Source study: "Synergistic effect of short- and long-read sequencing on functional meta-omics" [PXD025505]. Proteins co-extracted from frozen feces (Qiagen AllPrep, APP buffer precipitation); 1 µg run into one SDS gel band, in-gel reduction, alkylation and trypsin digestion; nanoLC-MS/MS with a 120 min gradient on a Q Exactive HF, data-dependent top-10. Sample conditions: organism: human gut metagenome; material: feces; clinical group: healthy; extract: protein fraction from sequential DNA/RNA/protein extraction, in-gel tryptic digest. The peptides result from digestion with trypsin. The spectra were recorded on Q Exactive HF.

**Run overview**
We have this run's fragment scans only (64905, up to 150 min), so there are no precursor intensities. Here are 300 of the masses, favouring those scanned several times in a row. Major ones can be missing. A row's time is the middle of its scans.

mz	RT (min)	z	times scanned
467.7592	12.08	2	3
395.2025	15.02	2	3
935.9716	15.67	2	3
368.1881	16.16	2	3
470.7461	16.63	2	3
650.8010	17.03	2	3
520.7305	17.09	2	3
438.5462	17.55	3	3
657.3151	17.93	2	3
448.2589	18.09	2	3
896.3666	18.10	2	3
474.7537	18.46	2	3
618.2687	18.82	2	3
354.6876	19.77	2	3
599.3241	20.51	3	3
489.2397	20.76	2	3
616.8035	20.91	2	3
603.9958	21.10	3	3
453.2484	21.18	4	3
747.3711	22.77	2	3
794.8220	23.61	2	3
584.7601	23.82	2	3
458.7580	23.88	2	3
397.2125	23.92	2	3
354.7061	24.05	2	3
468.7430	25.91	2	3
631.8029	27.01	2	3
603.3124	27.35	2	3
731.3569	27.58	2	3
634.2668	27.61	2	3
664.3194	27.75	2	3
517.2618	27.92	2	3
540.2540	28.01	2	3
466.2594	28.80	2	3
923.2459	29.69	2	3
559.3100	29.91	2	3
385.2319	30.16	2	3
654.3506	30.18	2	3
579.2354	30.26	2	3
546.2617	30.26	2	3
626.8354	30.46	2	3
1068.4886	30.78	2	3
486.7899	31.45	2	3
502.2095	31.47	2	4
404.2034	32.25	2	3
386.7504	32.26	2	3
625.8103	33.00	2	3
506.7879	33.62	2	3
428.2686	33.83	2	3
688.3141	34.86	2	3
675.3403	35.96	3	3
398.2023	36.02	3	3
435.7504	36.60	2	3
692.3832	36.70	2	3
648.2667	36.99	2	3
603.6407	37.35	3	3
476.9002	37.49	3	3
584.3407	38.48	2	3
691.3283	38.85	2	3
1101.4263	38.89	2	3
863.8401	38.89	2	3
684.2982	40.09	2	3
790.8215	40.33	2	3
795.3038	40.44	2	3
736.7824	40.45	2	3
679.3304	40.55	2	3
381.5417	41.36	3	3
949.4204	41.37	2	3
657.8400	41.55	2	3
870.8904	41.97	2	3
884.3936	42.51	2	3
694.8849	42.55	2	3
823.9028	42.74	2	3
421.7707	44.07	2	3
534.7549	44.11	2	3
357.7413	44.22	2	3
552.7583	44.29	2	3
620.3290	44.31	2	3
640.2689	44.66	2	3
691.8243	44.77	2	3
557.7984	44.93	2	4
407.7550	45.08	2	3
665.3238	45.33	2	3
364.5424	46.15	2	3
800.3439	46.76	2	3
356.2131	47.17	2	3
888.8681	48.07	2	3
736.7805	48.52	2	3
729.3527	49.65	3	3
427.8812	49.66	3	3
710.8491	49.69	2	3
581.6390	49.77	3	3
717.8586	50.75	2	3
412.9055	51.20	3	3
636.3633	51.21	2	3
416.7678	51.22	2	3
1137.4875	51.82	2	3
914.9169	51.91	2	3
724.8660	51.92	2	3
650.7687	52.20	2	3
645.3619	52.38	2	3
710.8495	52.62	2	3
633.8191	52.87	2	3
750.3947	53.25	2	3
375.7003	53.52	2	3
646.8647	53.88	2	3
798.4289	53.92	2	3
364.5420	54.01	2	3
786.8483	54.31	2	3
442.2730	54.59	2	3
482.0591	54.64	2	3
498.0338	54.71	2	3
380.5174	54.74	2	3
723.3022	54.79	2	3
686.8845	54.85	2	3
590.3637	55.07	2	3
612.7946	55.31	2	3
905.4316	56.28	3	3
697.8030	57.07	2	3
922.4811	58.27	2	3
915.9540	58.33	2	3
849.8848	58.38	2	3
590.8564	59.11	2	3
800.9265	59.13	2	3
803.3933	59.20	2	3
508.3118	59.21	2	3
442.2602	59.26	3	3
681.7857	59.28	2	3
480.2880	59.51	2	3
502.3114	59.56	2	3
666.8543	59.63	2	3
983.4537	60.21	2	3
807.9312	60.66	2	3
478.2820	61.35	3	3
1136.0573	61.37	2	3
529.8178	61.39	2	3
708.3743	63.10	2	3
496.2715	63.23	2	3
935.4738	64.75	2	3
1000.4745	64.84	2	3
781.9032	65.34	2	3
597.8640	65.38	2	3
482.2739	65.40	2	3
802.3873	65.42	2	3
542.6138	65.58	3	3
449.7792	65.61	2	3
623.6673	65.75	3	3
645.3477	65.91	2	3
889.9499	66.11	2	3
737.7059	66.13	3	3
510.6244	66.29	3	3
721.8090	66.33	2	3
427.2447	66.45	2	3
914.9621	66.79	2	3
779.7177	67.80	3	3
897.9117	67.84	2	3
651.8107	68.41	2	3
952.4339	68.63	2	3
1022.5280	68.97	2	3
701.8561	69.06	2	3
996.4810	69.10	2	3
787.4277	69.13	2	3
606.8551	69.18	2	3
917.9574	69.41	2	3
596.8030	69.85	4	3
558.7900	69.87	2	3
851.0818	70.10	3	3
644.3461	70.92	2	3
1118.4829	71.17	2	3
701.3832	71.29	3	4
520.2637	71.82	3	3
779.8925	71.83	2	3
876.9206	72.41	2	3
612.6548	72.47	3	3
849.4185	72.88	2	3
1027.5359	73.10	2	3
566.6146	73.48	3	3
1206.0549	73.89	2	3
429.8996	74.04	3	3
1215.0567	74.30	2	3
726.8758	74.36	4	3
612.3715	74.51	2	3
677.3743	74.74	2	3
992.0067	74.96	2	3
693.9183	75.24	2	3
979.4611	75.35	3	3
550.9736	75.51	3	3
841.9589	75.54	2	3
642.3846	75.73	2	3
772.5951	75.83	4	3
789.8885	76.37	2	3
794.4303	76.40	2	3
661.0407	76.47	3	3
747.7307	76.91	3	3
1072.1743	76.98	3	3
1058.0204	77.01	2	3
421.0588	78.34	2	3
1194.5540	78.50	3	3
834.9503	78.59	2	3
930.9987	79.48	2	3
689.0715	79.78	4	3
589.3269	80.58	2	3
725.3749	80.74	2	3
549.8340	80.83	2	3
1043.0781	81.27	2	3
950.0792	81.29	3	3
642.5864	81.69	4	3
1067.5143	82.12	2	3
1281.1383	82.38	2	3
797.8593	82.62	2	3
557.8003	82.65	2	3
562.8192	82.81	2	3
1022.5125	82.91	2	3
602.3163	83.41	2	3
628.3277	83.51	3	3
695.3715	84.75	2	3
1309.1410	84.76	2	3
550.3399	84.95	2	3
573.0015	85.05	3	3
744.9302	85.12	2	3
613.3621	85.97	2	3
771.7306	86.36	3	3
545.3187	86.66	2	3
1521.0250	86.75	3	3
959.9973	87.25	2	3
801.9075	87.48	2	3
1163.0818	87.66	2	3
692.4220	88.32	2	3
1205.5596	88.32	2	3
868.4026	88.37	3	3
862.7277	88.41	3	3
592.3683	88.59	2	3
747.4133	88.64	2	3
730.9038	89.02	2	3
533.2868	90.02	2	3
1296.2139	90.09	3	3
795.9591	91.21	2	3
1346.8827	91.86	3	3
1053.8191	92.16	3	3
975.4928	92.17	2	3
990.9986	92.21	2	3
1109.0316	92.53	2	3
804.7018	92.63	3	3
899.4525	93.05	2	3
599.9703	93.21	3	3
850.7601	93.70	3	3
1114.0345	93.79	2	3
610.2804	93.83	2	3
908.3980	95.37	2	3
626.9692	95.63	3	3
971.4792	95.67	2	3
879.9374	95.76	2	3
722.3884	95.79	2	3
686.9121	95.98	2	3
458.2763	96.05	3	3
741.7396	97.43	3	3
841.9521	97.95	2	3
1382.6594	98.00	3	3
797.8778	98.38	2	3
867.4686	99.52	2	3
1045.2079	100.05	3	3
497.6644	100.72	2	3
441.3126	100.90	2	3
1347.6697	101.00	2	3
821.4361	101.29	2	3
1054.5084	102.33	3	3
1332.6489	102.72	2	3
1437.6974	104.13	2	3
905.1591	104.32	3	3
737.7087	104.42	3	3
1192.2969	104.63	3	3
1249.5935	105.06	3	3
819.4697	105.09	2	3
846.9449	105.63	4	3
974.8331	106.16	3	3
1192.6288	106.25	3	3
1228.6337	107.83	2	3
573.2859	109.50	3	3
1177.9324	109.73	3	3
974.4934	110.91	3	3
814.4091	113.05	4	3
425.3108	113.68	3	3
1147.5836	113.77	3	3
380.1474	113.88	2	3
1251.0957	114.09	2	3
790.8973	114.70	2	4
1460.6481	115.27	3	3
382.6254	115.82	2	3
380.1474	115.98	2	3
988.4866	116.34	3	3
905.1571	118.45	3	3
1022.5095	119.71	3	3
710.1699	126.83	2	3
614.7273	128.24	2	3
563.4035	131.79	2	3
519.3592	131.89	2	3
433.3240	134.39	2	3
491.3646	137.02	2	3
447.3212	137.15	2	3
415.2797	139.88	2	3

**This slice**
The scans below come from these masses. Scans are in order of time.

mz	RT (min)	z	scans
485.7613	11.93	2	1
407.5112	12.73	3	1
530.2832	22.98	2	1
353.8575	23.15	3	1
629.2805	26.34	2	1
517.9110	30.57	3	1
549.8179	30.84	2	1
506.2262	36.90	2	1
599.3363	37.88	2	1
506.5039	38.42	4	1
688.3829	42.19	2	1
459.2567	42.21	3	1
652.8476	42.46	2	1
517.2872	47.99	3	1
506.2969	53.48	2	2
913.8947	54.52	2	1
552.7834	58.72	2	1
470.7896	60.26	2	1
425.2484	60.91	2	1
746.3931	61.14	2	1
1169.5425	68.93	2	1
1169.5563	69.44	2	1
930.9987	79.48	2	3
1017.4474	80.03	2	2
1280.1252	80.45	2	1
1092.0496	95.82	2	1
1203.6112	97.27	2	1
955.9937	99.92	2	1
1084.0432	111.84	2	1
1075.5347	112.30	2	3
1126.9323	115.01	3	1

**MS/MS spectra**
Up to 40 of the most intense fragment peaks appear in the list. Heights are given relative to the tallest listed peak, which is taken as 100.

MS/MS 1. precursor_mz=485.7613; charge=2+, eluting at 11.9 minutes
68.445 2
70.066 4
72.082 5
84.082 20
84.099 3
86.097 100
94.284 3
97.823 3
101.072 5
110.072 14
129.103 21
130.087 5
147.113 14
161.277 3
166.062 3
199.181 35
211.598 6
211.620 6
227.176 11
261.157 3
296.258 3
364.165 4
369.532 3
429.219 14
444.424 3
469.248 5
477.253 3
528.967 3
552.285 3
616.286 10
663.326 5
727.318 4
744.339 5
Likeliest peptide: ILQM(ox)HANK (prob. 99%)
Fragment matches: {"Imm-L/I": 86.10, "a2": 199.18, "y1-H2O": 129.10, "Imm-K-NH3": 84.08, "y1": 147.11, "y7(2+)": 429.22, "Imm-H": 110.07, "b2": 227.18, "y5": 616.29, "y1-NH3": 130.09, "Imm-Q": 101.07, "y6": 744.34, "y4": 469.25, "y6-NH3": 727.32, "y6-NH3(2+)": 364.17, "y2": 261.16, "y5-CH4SO": 552.29, "p-NH3(2+)": 477.25}

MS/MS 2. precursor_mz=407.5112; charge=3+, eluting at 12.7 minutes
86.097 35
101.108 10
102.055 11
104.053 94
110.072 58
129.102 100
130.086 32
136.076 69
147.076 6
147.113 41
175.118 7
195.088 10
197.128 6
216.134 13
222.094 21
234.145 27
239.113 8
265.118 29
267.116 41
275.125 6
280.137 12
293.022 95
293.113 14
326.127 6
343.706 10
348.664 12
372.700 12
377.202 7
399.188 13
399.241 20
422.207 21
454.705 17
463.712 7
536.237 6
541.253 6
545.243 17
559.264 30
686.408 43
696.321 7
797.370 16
Likeliest peptide: MYETHHGMSK (prob. 99%)
Fragment matches: {"y1-H2O": 129.10, "Imm-M": 104.05, "Imm-Y": 136.08, "Imm-H": 110.07, "a2": 267.12, "y1": 147.11, "y1-NH3": 130.09, "y5": 559.26, "int YE-CO": 265.12, "y2": 234.15, "y4": 422.21, "y9(2+)": 545.24, "y8-H2O(2+)": 454.71, "y7": 797.37, "int YE": 293.11, "y2-H2O": 216.13, "y7(2+)": 399.19, "y6(2+)": 348.66, "y5(2+)": 280.14, "Imm-E": 102.06, "int HG": 195.09, "Imm-K": 101.11, "int TH": 239.11, "y6": 696.32, "y8(2+)": 463.71, "y5-H2O": 541.25, "y9-H2O(2+)": 536.24, "int HGM": 326.13, "int HH": 275.13}

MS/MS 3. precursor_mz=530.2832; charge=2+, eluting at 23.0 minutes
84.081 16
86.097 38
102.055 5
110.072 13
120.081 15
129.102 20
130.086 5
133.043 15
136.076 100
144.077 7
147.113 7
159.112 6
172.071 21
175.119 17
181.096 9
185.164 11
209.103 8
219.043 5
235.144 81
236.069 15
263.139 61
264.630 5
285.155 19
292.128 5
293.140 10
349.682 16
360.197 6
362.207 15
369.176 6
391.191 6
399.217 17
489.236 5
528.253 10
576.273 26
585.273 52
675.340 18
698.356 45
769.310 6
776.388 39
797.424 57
Likeliest peptide: YVVLGHSER (prob. 99%)
Fragment matches: {"Imm-Y": 136.08, "a2": 235.14, "b2": 263.14, "y7": 797.42, "y5": 585.27, "y6": 698.36, "Imm-L/I": 86.10, "y7(2+)": 399.22, "y1": 175.12, "y6(2+)": 349.68, "b3": 362.21, "Imm-H": 110.07, "y5(2+)": 293.14, "y4": 528.25, "y3": 391.19, "Imm-E": 102.06, "y4(2+)": 264.63}

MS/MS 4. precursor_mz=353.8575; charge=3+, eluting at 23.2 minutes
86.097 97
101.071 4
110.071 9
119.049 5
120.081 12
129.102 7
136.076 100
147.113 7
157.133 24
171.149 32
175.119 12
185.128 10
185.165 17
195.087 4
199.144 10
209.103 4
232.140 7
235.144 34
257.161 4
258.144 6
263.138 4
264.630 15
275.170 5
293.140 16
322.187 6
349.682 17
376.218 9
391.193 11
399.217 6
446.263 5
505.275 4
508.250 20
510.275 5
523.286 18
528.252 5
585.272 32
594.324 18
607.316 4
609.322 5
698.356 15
Same neutral mass as scan 3, at another charge and at about the same time. Shared peaks include that scan's y3, y4, y4(2+), y5, y5(2+), y6, y6(2+) and y7(2+).
Likeliest peptide: YVVLGHSER (prob. 99%)
Fragment matches: {"Imm-Y": 136.08, "Imm-L/I": 86.10, "a2": 235.14, "int VV-CO": 171.15, "y5": 585.27, "y6(2+)": 349.68, "y5(2+)": 293.14, "y4(2+)": 264.63, "y6": 698.36, "y1": 175.12, "y3": 391.19, "int VV": 199.14, "Imm-H": 110.07, "y7(2+)": 399.22, "y4": 528.25, "b2": 263.14, "int GH": 195.09}

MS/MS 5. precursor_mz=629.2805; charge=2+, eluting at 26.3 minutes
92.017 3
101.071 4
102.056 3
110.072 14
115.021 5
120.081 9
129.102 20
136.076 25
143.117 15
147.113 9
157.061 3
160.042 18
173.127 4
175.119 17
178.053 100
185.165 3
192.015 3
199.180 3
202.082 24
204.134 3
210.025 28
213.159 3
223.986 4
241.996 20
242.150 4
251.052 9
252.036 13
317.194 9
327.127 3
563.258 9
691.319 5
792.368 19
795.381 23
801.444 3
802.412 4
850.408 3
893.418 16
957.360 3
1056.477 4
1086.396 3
Likeliest peptide: SNYTTQMDAAR (prob. 99%)
Fragment matches: {"Imm-Y": 136.08, "b2": 202.08, "y7": 792.37, "y1": 175.12, "y8": 893.42, "y5": 563.26, "y3": 317.19, "y6": 691.32, "y9": 1056.48, "Imm-Q": 101.07}

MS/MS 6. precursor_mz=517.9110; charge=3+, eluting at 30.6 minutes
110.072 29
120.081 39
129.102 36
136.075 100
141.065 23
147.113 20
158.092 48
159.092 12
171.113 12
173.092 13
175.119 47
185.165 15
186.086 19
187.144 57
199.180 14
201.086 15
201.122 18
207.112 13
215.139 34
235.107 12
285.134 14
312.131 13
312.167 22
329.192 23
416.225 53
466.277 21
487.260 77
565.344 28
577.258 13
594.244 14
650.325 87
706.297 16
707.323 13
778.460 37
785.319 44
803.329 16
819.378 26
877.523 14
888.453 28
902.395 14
Likeliest peptide: HFDGTTGSVYASPGR (prob. 99%)
Fragment matches: {"Imm-Y": 136.08, "y6": 650.33, "y5": 487.26, "y4": 416.23, "y1-NH3": 158.09, "y1": 175.12, "b8-H2O": 785.32, "Imm-F": 120.08, "Imm-H": 110.07, "y3": 329.19, "y3-NH3": 312.17, "b8": 803.33, "b2": 285.13, "b9": 902.40, "int YA-CO": 207.11, "int YA": 235.11}
Probably co-isolated: NAENDEVNVVYKR [z=3] - b2 186.09, y3 466.28, y4 565.34, y6 778.46, y7 877.52

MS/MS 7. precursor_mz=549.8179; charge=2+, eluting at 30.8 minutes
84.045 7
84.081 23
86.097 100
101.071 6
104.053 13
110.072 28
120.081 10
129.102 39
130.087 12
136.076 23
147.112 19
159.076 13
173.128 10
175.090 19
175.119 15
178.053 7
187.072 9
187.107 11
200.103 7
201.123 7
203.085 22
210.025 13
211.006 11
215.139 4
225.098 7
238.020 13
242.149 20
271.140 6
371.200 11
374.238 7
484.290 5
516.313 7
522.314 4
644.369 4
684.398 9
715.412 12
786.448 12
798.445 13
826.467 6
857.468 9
Likeliest peptide: AGLAAAQAAGAVK (prob. 99%)
Fragment matches: {"Imm-L/I": 86.10, "y1-H2O": 129.10, "Imm-K-NH3": 84.08, "b3": 242.15, "y1": 147.11, "y9": 786.45, "y8": 715.41, "y1-NH3": 130.09, "Imm-Q-NH3": 84.05, "int AAG": 200.10, "y6": 516.31, "y4": 374.24, "int AAQ": 271.14, "a2": 101.07, "y7": 644.37}

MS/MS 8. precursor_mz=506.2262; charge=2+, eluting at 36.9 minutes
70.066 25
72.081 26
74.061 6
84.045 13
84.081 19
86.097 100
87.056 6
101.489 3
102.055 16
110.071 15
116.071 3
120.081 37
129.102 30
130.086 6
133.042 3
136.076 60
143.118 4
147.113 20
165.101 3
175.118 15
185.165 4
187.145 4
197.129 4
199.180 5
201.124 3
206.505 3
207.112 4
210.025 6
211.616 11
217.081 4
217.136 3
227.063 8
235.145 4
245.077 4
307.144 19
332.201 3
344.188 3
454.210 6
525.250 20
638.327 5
Likeliest peptide: EDEIAFC(cam)K (prob. 99%)
Fragment matches: {"Imm-L/I": 86.10, "Imm-F": 120.08, "y1-H2O": 129.10, "y1": 147.11, "y4": 525.25, "y2": 307.14, "Imm-K-NH3": 84.08, "a1": 102.06, "Imm-E-H2O": 84.05, "b2-H2O": 227.06, "y1-NH3": 130.09, "y3": 454.21, "y5": 638.33, "b2": 245.08, "a2": 217.08, "Imm-C(cam)": 133.04}

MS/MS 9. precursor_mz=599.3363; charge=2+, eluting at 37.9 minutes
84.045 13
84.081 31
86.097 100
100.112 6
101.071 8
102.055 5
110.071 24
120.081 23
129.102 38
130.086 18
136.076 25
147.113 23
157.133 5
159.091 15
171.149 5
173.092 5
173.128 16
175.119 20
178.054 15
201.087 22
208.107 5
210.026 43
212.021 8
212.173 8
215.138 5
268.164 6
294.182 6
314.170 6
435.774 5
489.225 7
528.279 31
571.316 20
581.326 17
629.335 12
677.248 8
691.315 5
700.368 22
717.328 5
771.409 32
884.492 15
Likeliest peptide: EAILAATANPAR (prob. 99%)
Fragment matches: {"Imm-L/I": 86.10, "y8": 771.41, "y7": 700.37, "b2": 201.09, "y1": 175.12, "y9": 884.49, "Imm-E-H2O": 84.05, "y6": 629.34, "b3": 314.17, "a1": 102.06, "a2": 173.09}

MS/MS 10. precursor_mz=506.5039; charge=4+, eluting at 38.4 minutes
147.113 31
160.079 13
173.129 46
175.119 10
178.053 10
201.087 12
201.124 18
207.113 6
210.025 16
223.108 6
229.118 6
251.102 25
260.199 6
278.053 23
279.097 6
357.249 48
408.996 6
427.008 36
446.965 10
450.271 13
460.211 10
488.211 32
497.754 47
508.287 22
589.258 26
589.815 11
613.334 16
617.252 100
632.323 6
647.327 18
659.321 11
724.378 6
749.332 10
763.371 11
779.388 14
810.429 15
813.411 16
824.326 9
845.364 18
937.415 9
Likeliest peptide: SRDEEIDYAEAHHIPLK (prob. 99%)
Fragment matches: {"b5": 617.25, "y3": 357.25, "b4": 488.21, "y1": 147.11, "a5": 589.26, "y9(2+)": 508.29, "y11(2+)": 647.33, "b7": 845.36, "y10(2+)": 589.82, "y2": 260.20}

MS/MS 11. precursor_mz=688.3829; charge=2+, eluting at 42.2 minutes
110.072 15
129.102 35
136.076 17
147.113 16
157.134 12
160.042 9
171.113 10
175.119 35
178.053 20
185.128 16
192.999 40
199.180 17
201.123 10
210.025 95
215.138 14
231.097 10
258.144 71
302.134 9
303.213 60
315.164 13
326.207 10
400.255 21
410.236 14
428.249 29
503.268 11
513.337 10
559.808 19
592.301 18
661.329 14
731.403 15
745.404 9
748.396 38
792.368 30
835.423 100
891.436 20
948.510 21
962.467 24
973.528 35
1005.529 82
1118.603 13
Likeliest peptide: SGLLGISGVSSDKR (prob. 99%)
Fragment matches: {"y8": 835.42, "y10": 1005.53, "b3": 258.14, "y2": 303.21, "y7": 748.40, "y1": 175.12, "b5": 428.25, "y9": 948.51, "a5": 400.26, "y11(2+)": 559.81, "y5": 592.30, "b5-H2O": 410.24, "y11": 1118.60, "int GISG": 315.16, "y10(2+)": 503.27, "int IS": 201.12, "int GL": 171.11}

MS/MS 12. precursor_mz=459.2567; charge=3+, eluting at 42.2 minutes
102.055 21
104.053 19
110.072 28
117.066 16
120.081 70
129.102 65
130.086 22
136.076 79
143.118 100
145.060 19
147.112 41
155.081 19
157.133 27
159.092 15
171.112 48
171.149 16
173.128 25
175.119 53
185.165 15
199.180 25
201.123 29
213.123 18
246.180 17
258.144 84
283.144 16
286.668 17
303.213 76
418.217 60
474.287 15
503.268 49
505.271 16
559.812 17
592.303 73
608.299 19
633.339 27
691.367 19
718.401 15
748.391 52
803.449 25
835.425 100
The same neutral mass as scan 11, at another charge and at about the same time. Shared peaks include that scan's b3, y1, y2, y5, y7, y8, y10(2+) and y11(2+).
Likeliest peptide: SGLLGISGVSSDKR (prob. 99%)
Fragment matches: {"y8": 835.43, "int GL-CO": 143.12, "b3": 258.14, "y2": 303.21, "y5": 592.30, "y8(2+)": 418.22, "y1": 175.12, "y7": 748.39, "y10(2+)": 503.27, "int GL": 171.11, "int IS": 201.12, "int IS-CO": 173.13, "b2": 145.06, "y6": 691.37, "y11(2+)": 559.81, "y4": 505.27, "a2": 117.07}

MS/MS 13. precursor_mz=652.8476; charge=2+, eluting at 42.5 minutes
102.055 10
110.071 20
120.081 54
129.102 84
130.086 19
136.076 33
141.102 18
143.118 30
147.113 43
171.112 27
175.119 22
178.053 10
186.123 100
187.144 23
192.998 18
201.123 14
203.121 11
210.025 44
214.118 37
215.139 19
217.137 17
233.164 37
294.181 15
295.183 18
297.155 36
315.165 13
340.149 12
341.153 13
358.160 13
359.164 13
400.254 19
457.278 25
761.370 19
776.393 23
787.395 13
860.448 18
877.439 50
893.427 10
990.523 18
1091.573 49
Likeliest peptide: NVTITSTMGPGVK (prob. 99%)
Fragment matches: {"a2": 186.12, "y1-H2O": 129.10, "y9": 877.44, "y11": 1091.57, "y1": 147.11, "b2": 214.12, "b3-H2O": 297.16, "y5": 457.28, "int TI-CO": 187.14, "y8": 776.39, "y4": 400.25, "int TI": 215.14, "y1-NH3": 130.09, "y10": 990.52, "int VT": 201.12, "b3": 315.17}

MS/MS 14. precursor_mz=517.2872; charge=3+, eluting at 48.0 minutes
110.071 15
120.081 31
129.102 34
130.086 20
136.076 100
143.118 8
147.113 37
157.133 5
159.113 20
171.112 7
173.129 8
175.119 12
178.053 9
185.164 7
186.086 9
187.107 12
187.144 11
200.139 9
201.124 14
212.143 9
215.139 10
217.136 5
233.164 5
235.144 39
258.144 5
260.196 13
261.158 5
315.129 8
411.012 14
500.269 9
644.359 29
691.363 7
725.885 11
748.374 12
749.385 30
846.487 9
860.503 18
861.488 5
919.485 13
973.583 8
Likeliest peptide: VYGGAELTKEEILK (prob. 99%)
Fragment matches: {"Imm-Y": 136.08, "a2": 235.14, "y1": 147.11, "y1-H2O": 129.10, "y12(2+)": 644.36, "y1-NH3": 130.09, "y7": 860.50, "y2": 260.20, "b9": 919.49, "y3(2+)": 187.14, "y13(2+)": 725.89, "int LT": 215.14, "int GGA": 186.09, "int KEEI": 500.27, "int GGAE": 315.13, "y8": 973.58, "int KE": 258.14}

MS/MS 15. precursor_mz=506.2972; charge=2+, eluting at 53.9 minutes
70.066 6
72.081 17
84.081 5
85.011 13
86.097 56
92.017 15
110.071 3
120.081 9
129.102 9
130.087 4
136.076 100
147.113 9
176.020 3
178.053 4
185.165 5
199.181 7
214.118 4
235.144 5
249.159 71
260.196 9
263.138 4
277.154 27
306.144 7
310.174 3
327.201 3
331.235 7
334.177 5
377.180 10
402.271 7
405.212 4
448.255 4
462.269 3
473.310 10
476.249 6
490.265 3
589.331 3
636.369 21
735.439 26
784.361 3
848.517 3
Likeliest peptide: YLVYAAALK (prob. 99%)
Fragment matches: {"Imm-Y": 136.08, "a2": 249.16, "Imm-L/I": 86.10, "b2": 277.15, "y7": 735.44, "y6": 636.37, "Imm-V": 72.08, "y5": 473.31, "int YAAA": 377.18, "y1": 147.11, "y1-H2O": 129.10, "y2": 260.20, "y3": 331.24, "y4": 402.27, "int YAA": 306.14, "Imm-K-NH3": 84.08, "int VYA": 334.18, "int VY-CO": 235.14, "int VYAA": 405.21, "int AAA": 214.12, "y1-NH3": 130.09, "int VY": 263.14, "y6-NH3(2+)": 310.17, "y8": 848.52, "int AAAL": 327.20}

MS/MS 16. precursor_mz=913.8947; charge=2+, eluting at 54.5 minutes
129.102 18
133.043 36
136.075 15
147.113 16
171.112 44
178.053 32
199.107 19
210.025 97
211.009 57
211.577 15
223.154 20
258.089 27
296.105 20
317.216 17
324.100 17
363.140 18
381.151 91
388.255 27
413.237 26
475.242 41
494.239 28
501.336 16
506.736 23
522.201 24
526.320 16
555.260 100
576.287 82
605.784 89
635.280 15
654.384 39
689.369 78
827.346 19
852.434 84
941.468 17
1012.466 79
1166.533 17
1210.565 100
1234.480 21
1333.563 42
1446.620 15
Likeliest peptide: DQHIVEYDGC(cam)ANFMK (prob. 90%)
Fragment matches: {"b3": 381.15, "b5-NH3": 576.29, "y11": 1333.56, "Imm-C(cam)": 133.04, "b4": 494.24, "y10": 1234.48, "y7": 827.35, "y1-H2O": 129.10, "b3-H2O": 363.14, "y1": 147.11, "y12": 1446.62, "Imm-Y": 136.08}

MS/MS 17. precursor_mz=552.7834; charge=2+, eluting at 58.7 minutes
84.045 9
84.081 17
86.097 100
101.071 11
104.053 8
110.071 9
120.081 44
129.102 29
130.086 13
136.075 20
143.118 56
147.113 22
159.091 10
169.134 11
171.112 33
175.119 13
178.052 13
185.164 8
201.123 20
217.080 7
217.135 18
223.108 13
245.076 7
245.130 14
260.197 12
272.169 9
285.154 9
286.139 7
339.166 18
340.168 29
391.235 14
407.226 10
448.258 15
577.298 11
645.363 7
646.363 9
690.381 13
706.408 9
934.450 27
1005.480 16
Likeliest peptide: VADELEGMLK (prob. 99%)
Fragment matches: {"Imm-L/I": 86.10, "a2": 143.12, "b2": 171.11, "y1-H2O": 129.10, "y8": 934.45, "y1": 147.11, "int ML-CO": 217.14, "Imm-K-NH3": 84.08, "y9": 1005.48, "y4": 448.26, "y3": 391.24, "int ML": 245.13, "y1-NH3": 130.09, "y6": 690.38, "y2": 260.20, "y5": 577.30, "Imm-E-H2O": 84.05, "Imm-M": 104.05, "int DE-CO": 217.08, "int DE": 245.08, "b3": 286.14}

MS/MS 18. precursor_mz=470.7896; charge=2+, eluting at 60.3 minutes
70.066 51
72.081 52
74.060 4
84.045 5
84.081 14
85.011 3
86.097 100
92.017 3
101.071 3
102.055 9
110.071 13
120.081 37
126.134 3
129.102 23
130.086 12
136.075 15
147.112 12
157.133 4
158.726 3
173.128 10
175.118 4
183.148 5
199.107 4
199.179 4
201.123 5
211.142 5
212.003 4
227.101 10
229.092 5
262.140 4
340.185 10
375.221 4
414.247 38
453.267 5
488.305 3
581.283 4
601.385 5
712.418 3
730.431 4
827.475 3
Likeliest peptide: LPELLIDK (prob. 99%)
Fragment matches: {"Imm-L/I": 86.10, "Imm-P": 70.07, "y7(2+)": 414.25, "y1-H2O": 129.10, "Imm-K-NH3": 84.08, "y1-NH3": 130.09, "y1": 147.11, "int PE": 227.10, "b3": 340.19, "Imm-E": 102.06, "Imm-E-H2O": 84.05, "b2": 211.14, "y5": 601.39, "b4": 453.27, "a2": 183.15, "y2": 262.14, "y3": 375.22, "int PE-CO": 199.11, "y6": 730.43, "y4": 488.31, "y7": 827.48, "y6-H2O": 712.42}

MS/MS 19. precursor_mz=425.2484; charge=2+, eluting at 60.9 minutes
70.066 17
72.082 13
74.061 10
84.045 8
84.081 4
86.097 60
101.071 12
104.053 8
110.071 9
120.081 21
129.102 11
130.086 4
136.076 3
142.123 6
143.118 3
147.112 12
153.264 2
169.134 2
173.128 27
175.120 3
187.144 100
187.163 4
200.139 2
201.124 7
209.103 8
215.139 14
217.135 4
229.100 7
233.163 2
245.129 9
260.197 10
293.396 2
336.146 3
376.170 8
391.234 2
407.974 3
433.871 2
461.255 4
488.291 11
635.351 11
Likeliest peptide: TIFPMIK (prob. 98%)
Fragment matches: {"a2": 187.14, "Imm-L/I": 86.10, "Imm-F": 120.08, "Imm-P": 70.07, "b2": 215.14, "y1": 147.11, "y4": 488.29, "y5": 635.35, "y1-H2O": 129.10, "a1": 74.06, "y2": 260.20, "int FP": 245.13, "int FPM": 376.17, "Imm-M": 104.05, "int PM": 229.10, "Imm-K-NH3": 84.08, "int FP-CO": 217.14, "y1-NH3": 130.09, "y3": 391.23}

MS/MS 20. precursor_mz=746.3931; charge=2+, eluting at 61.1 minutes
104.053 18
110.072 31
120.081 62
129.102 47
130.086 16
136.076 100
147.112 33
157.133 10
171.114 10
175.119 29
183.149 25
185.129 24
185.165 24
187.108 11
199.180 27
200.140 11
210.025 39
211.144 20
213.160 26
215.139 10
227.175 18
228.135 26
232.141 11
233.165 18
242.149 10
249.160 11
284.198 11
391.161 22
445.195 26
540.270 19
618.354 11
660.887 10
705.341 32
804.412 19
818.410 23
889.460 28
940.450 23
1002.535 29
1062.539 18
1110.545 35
Likeliest peptide: FDQVLAIGEEGSVK (prob. 90%)
Fragment matches: {"Imm-F": 120.08, "y1-H2O": 129.10, "y1": 147.11, "y7": 705.34, "y10": 1002.54, "y9": 889.46, "y8": 818.41, "b3": 391.16, "y1-NH3": 130.09, "int VLA": 284.20, "int AIG": 242.15}

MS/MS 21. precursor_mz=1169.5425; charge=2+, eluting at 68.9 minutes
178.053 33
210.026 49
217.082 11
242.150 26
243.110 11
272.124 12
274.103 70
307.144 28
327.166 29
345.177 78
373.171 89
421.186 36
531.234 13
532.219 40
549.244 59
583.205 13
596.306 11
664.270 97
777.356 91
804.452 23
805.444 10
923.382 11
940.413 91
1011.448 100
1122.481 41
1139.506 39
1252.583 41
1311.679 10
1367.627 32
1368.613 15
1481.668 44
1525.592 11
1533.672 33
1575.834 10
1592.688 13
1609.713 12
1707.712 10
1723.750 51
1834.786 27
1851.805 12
Likeliest peptide: TDGVIQNQNDLQAYLDQNC(cam)K isolated at M+1 (prob. 99%)
Fragment matches: {"y8": 1011.45, "y5": 664.27, "y6": 777.36, "y7": 940.41, "b4": 373.17, "a4": 345.18, "b3": 274.10, "y4": 549.24, "y14": 1723.75, "y12": 1481.67, "y9-NH3": 1122.48, "y10": 1252.58, "y4-NH3": 532.22, "y9": 1139.51, "y3": 421.19, "y11": 1367.63, "y2": 307.14, "y15-NH3": 1834.79, "int IQ": 242.15, "y13-NH3": 1592.69, "y4-H2O": 531.23, "int DGV": 272.12, "y15": 1851.81, "y13": 1609.71, "int QN": 243.11, "b2": 217.08, "y7-NH3": 923.38, "b6-H2O": 596.31}

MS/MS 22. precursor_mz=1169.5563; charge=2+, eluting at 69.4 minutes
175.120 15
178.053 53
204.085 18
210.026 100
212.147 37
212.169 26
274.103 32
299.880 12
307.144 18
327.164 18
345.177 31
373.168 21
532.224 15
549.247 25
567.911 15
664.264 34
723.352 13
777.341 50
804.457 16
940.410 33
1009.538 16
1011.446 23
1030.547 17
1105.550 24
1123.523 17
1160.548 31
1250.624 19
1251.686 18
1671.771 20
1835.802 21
Likeliest peptide: TDGVIQNQNDLQAYLDQNC(cam)K isolated at M+1 (prob. 80%); or another sequence or form (prob. 20%)
Fragment matches: {"y6": 777.34, "y5": 664.26, "y7": 940.41, "b3": 274.10, "p-NH3(2+)": 1160.55, "y4": 549.25, "y8": 1011.45, "b4": 373.17, "y2": 307.14, "y4-NH3": 532.22}

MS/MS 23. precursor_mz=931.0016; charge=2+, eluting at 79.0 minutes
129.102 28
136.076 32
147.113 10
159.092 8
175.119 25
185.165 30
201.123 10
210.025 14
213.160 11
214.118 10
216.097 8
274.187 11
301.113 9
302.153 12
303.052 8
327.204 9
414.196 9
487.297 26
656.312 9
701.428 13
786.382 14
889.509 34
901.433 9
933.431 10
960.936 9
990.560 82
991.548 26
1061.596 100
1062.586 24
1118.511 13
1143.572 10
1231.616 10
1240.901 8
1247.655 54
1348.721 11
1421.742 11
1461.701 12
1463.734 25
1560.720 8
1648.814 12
Likeliest peptide: VLGGADTWATSTTIAGALR (prob. 60%); or VLGGADTWATSTTLAGAIR (prob. 30%)
Fragment matches (top candidate): {"y11": 1061.60, "y10": 990.56, "y12": 1247.66, "y9": 889.51, "a2": 185.17, "y5": 487.30, "y1": 175.12, "y14": 1463.73, "y7": 701.43, "y17": 1648.81, "b2": 213.16, "y13": 1348.72, "int GGAD": 301.11, "b4": 327.20, "Imm-W": 159.09}

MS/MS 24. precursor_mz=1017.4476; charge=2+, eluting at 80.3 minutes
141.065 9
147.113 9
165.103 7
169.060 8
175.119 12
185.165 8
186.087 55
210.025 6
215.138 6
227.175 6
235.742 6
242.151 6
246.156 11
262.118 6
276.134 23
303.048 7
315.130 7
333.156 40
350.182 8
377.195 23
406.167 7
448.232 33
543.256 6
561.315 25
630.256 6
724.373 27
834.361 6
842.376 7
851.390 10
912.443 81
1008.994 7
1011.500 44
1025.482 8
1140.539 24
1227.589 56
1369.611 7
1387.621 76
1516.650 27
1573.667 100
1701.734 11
Likeliest peptide: ANFQGEC(cam)SEVGMYLAMAR (prob. 99%)
Fragment matches: {"y14": 1573.67, "y8": 912.44, "y12": 1387.62, "y11": 1227.59, "b2": 186.09, "y9": 1011.50, "b3": 333.16, "y4": 448.23, "y6": 724.37, "y13": 1516.65, "y5": 561.32, "y10": 1140.54, "y3": 377.20, "int FQ": 276.13, "y1": 175.12, "y2": 246.16, "y15": 1701.73, "b2-NH3": 169.06, "y15-H2O(2+)": 842.38, "y12-H2O": 1369.61, "int QGE": 315.13, "int NF": 262.12, "b6-NH3": 630.26}

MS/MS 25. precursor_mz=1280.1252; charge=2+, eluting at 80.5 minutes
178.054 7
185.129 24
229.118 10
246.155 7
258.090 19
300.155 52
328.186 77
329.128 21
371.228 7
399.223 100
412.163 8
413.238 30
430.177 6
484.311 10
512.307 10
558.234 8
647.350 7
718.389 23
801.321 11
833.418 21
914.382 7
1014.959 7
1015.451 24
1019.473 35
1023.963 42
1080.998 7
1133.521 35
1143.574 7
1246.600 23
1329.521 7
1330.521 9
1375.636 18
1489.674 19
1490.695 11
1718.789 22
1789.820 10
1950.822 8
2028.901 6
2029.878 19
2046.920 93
Likeliest peptide: VDIALPC(cam)ATQNELNGEDAC(cam)NLIK isolated at M+1 (prob. 99%)
Fragment matches: {"b4": 399.22, "y18": 2046.92, "b3": 328.19, "int DIA": 300.16, "y18(2+)": 1023.96, "y10": 1133.52, "y9": 1019.47, "int DIAL": 413.24, "int IA": 185.13, "y18-NH3(2+)": 1015.45, "y11": 1246.60, "y6": 718.39, "y15": 1718.79, "y7": 833.42, "int PC(cam)A": 329.13, "int PC(cam)": 258.09, "y18-NH3": 2029.88, "y13": 1489.67, "y12": 1375.64, "a5": 484.31, "b5": 512.31, "int DI": 229.12, "y16": 1789.82, "int PC(cam)ATQ": 558.23, "a4": 371.23, "y5": 647.35, "y18-H2O(2+)": 1014.96, "y18-H2O": 2028.90, "int PC(cam)AT": 430.18}

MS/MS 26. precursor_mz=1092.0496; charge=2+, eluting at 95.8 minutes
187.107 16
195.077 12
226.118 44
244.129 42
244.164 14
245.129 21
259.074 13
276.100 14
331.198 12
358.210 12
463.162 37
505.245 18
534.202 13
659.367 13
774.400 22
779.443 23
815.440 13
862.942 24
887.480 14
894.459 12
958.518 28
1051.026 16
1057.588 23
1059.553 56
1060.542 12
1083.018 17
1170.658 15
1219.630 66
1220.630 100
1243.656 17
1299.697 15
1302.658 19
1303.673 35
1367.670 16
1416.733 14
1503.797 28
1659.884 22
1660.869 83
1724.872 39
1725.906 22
Likeliest peptide: QM(ox)FGAEGFEIVAINDLTSPK (prob. 90%)
Fragment matches: {"b4-NH3": 463.16, "y9": 958.52, "y14": 1503.80, "y10": 1057.59, "y7": 774.40, "p-H2O(2+)": 1083.02, "y12": 1299.70, "y11": 1170.66, "b2": 276.10, "y8": 887.48, "y2": 244.16, "b5-NH3": 534.20, "b2-NH3": 259.07, "y3": 331.20}

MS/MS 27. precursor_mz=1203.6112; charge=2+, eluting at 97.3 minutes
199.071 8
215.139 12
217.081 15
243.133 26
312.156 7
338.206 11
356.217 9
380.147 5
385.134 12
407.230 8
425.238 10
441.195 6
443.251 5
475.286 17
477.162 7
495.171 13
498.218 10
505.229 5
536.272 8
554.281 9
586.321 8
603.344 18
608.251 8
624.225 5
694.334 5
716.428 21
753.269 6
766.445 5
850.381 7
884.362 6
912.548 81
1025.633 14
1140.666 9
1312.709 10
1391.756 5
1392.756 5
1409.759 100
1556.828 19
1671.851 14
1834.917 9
Likeliest peptide: EILSENSNQVLKDEVQEYLR (prob. 90%)
Fragment matches: {"b2": 243.13, "a2": 215.14, "b3-H2O": 338.21, "b4-H2O": 425.24, "y15": 1834.92, "b5-H2O": 554.28, "b3": 356.22, "y11 iso1": 1392.76, "y11": 1391.76, "b4": 443.25}

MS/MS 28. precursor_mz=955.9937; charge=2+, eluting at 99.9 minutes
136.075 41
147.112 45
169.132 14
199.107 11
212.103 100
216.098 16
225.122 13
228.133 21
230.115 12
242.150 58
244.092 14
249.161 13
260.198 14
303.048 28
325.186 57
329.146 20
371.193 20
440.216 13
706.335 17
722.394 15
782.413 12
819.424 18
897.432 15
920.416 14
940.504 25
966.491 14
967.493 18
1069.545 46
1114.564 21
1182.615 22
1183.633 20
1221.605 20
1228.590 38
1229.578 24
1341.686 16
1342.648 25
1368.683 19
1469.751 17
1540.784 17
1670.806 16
Likeliest peptide: LQEATDALEAFGEIYLK (prob. 99%)
Fragment matches: {"b2": 242.15, "y9": 1069.55, "y1": 147.11, "Imm-Y": 136.08, "b12-H2O": 1228.59, "y8": 940.50, "b12-NH3": 1229.58, "b3": 371.19, "int QEA": 329.15, "y12": 1368.68, "y14": 1540.78, "y13": 1469.75, "y6": 722.39, "y2": 260.20, "b2-NH3": 225.12}

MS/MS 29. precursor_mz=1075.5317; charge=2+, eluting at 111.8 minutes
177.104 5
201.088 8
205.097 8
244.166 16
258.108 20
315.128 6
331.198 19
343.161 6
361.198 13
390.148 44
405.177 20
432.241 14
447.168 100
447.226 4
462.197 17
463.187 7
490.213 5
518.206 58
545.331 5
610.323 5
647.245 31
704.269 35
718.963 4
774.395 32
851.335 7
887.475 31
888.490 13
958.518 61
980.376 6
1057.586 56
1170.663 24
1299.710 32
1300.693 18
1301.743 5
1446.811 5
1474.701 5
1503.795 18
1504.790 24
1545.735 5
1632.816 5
Against scan 26, the neutral mass is about 33.04 Da lighter. Shared peaks include that scan's y3, y7, y8, y9, y10, y11, y12 and y14.
Likeliest peptide: (pyro)-QMFGAEGFEIVAINDLTSPK (prob. 99%)
Fragment matches: {"b4": 447.17, "y9": 958.52, "b5": 518.21, "y10": 1057.59, "b3": 390.15, "b7": 704.27, "y12": 1299.71, "y7": 774.40, "y8": 887.48, "b6": 647.25, "y14 iso1": 1504.79, "y11": 1170.66, "int FGAE": 405.18, "int GAE": 258.11, "y3": 331.20, "y14": 1503.80, "y2": 244.17, "y4": 432.24, "int FG": 205.10, "int AE": 201.09, "b8": 851.34, "int GAEG": 315.13, "b9": 980.38, "int IND": 343.16, "y15": 1632.82, "y5": 545.33, "a5": 490.21}

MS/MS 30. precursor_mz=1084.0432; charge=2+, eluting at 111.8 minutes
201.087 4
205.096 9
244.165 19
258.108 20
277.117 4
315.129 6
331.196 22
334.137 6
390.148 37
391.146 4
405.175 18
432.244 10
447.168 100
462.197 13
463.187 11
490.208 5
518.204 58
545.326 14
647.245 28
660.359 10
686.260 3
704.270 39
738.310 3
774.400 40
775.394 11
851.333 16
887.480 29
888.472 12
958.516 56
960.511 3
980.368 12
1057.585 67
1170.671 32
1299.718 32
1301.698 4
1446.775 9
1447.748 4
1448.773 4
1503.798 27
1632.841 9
Relative to scan 26, the neutral mass is about 16.01 Da lighter. Shared peaks include that scan's y3, y7, y8, y9, y10, y11, y12 and y14.
Likeliest peptide: QMFGAEGFEIVAINDLTSPK (prob. 99%)
Fragment matches: {"b4-NH3": 447.17, "y10": 1057.59, "b5-NH3": 518.20, "y9": 958.52, "y7": 774.40, "b7-NH3": 704.27, "b3-NH3": 390.15, "y11": 1170.67, "y12": 1299.72, "y8": 887.48, "b6-NH3": 647.25, "y14": 1503.80, "y3": 331.20, "int GAE": 258.11, "y2": 244.17, "int FGAE": 405.18, "b8-NH3": 851.33, "y5": 545.33, "y4": 432.24, "y6": 660.36, "y15": 1632.84, "y13": 1446.78, "int FG": 205.10, "int EGF": 334.14, "int GAEG": 315.13, "int FE": 277.12, "int AE": 201.09}

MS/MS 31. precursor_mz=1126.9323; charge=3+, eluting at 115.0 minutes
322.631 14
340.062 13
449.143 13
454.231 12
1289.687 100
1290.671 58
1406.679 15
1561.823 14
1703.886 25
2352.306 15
Likeliest peptide: LGSALLLMAGTSAFAQISN(deam)QIYTPTPENIKAR isolated at M+1 (prob. 20%); or LGSALLLMAGTSAFAQISNQIYTPTPEN(deam)IKAR isolated at M+1 (prob. 20%); or LGSALLLMAGTSAFAQISNQIYTPTPENIKAR isolated at M+2 (prob. 10%); or LGSALLLMAGTSAFAQ(deam)ISNQIYTPTPENIKAR isolated at M+1 (prob. 5%); or another sequence or form (prob. 45%)
Fragment matches (top candidate): {"y11": 1289.69, "int PENI": 454.23}

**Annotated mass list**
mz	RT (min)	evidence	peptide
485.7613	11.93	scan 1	ILQM(ox)HANK
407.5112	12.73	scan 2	MYETHHGMSK
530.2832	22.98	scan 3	YVVLGHSER
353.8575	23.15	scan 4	YVVLGHSER
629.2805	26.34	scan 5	SNYTTQMDAAR
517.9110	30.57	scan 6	HFDGTTGSVYASPGR
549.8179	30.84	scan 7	AGLAAAQAAGAVK
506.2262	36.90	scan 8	EDEIAFC(cam)K
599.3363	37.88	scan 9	EAILAATANPAR
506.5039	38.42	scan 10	SRDEEIDYAEAHHIPLK
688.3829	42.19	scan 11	SGLLGISGVSSDKR
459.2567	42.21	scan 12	SGLLGISGVSSDKR
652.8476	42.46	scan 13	NVTITSTMGPGVK
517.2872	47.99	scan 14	VYGGAELTKEEILK
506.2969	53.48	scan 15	YLVYAAALK
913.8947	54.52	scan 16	DQHIVEYDGC(cam)ANFMK
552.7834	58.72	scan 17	VADELEGMLK
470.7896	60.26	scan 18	LPELLIDK
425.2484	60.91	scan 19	TIFPMIK
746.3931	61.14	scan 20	FDQVLAIGEEGSVK
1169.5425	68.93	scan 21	TDGVIQNQNDLQAYLDQNC(cam)K isolated at M+1
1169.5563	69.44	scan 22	TDGVIQNQNDLQAYLDQNC(cam)K isolated at M+1 (uncertain)
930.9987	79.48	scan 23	VLGGADTWATSTTIAGALR (I or L uncertain)
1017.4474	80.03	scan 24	ANFQGEC(cam)SEVGMYLAMAR
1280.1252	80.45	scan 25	VDIALPC(cam)ATQNELNGEDAC(cam)NLIK isolated at M+1
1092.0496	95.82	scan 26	QM(ox)FGAEGFEIVAINDLTSPK
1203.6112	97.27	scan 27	EILSENSNQVLKDEVQEYLR
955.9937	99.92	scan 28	LQEATDALEAFGEIYLK
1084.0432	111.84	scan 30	QMFGAEGFEIVAINDLTSPK
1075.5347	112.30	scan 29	(pyro)-QMFGAEGFEIVAINDLTSPK
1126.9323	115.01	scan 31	LGSALLLMAGTSAFAQISN(deam)QIYTPTPENIKAR isolated at M+1 (only a guess)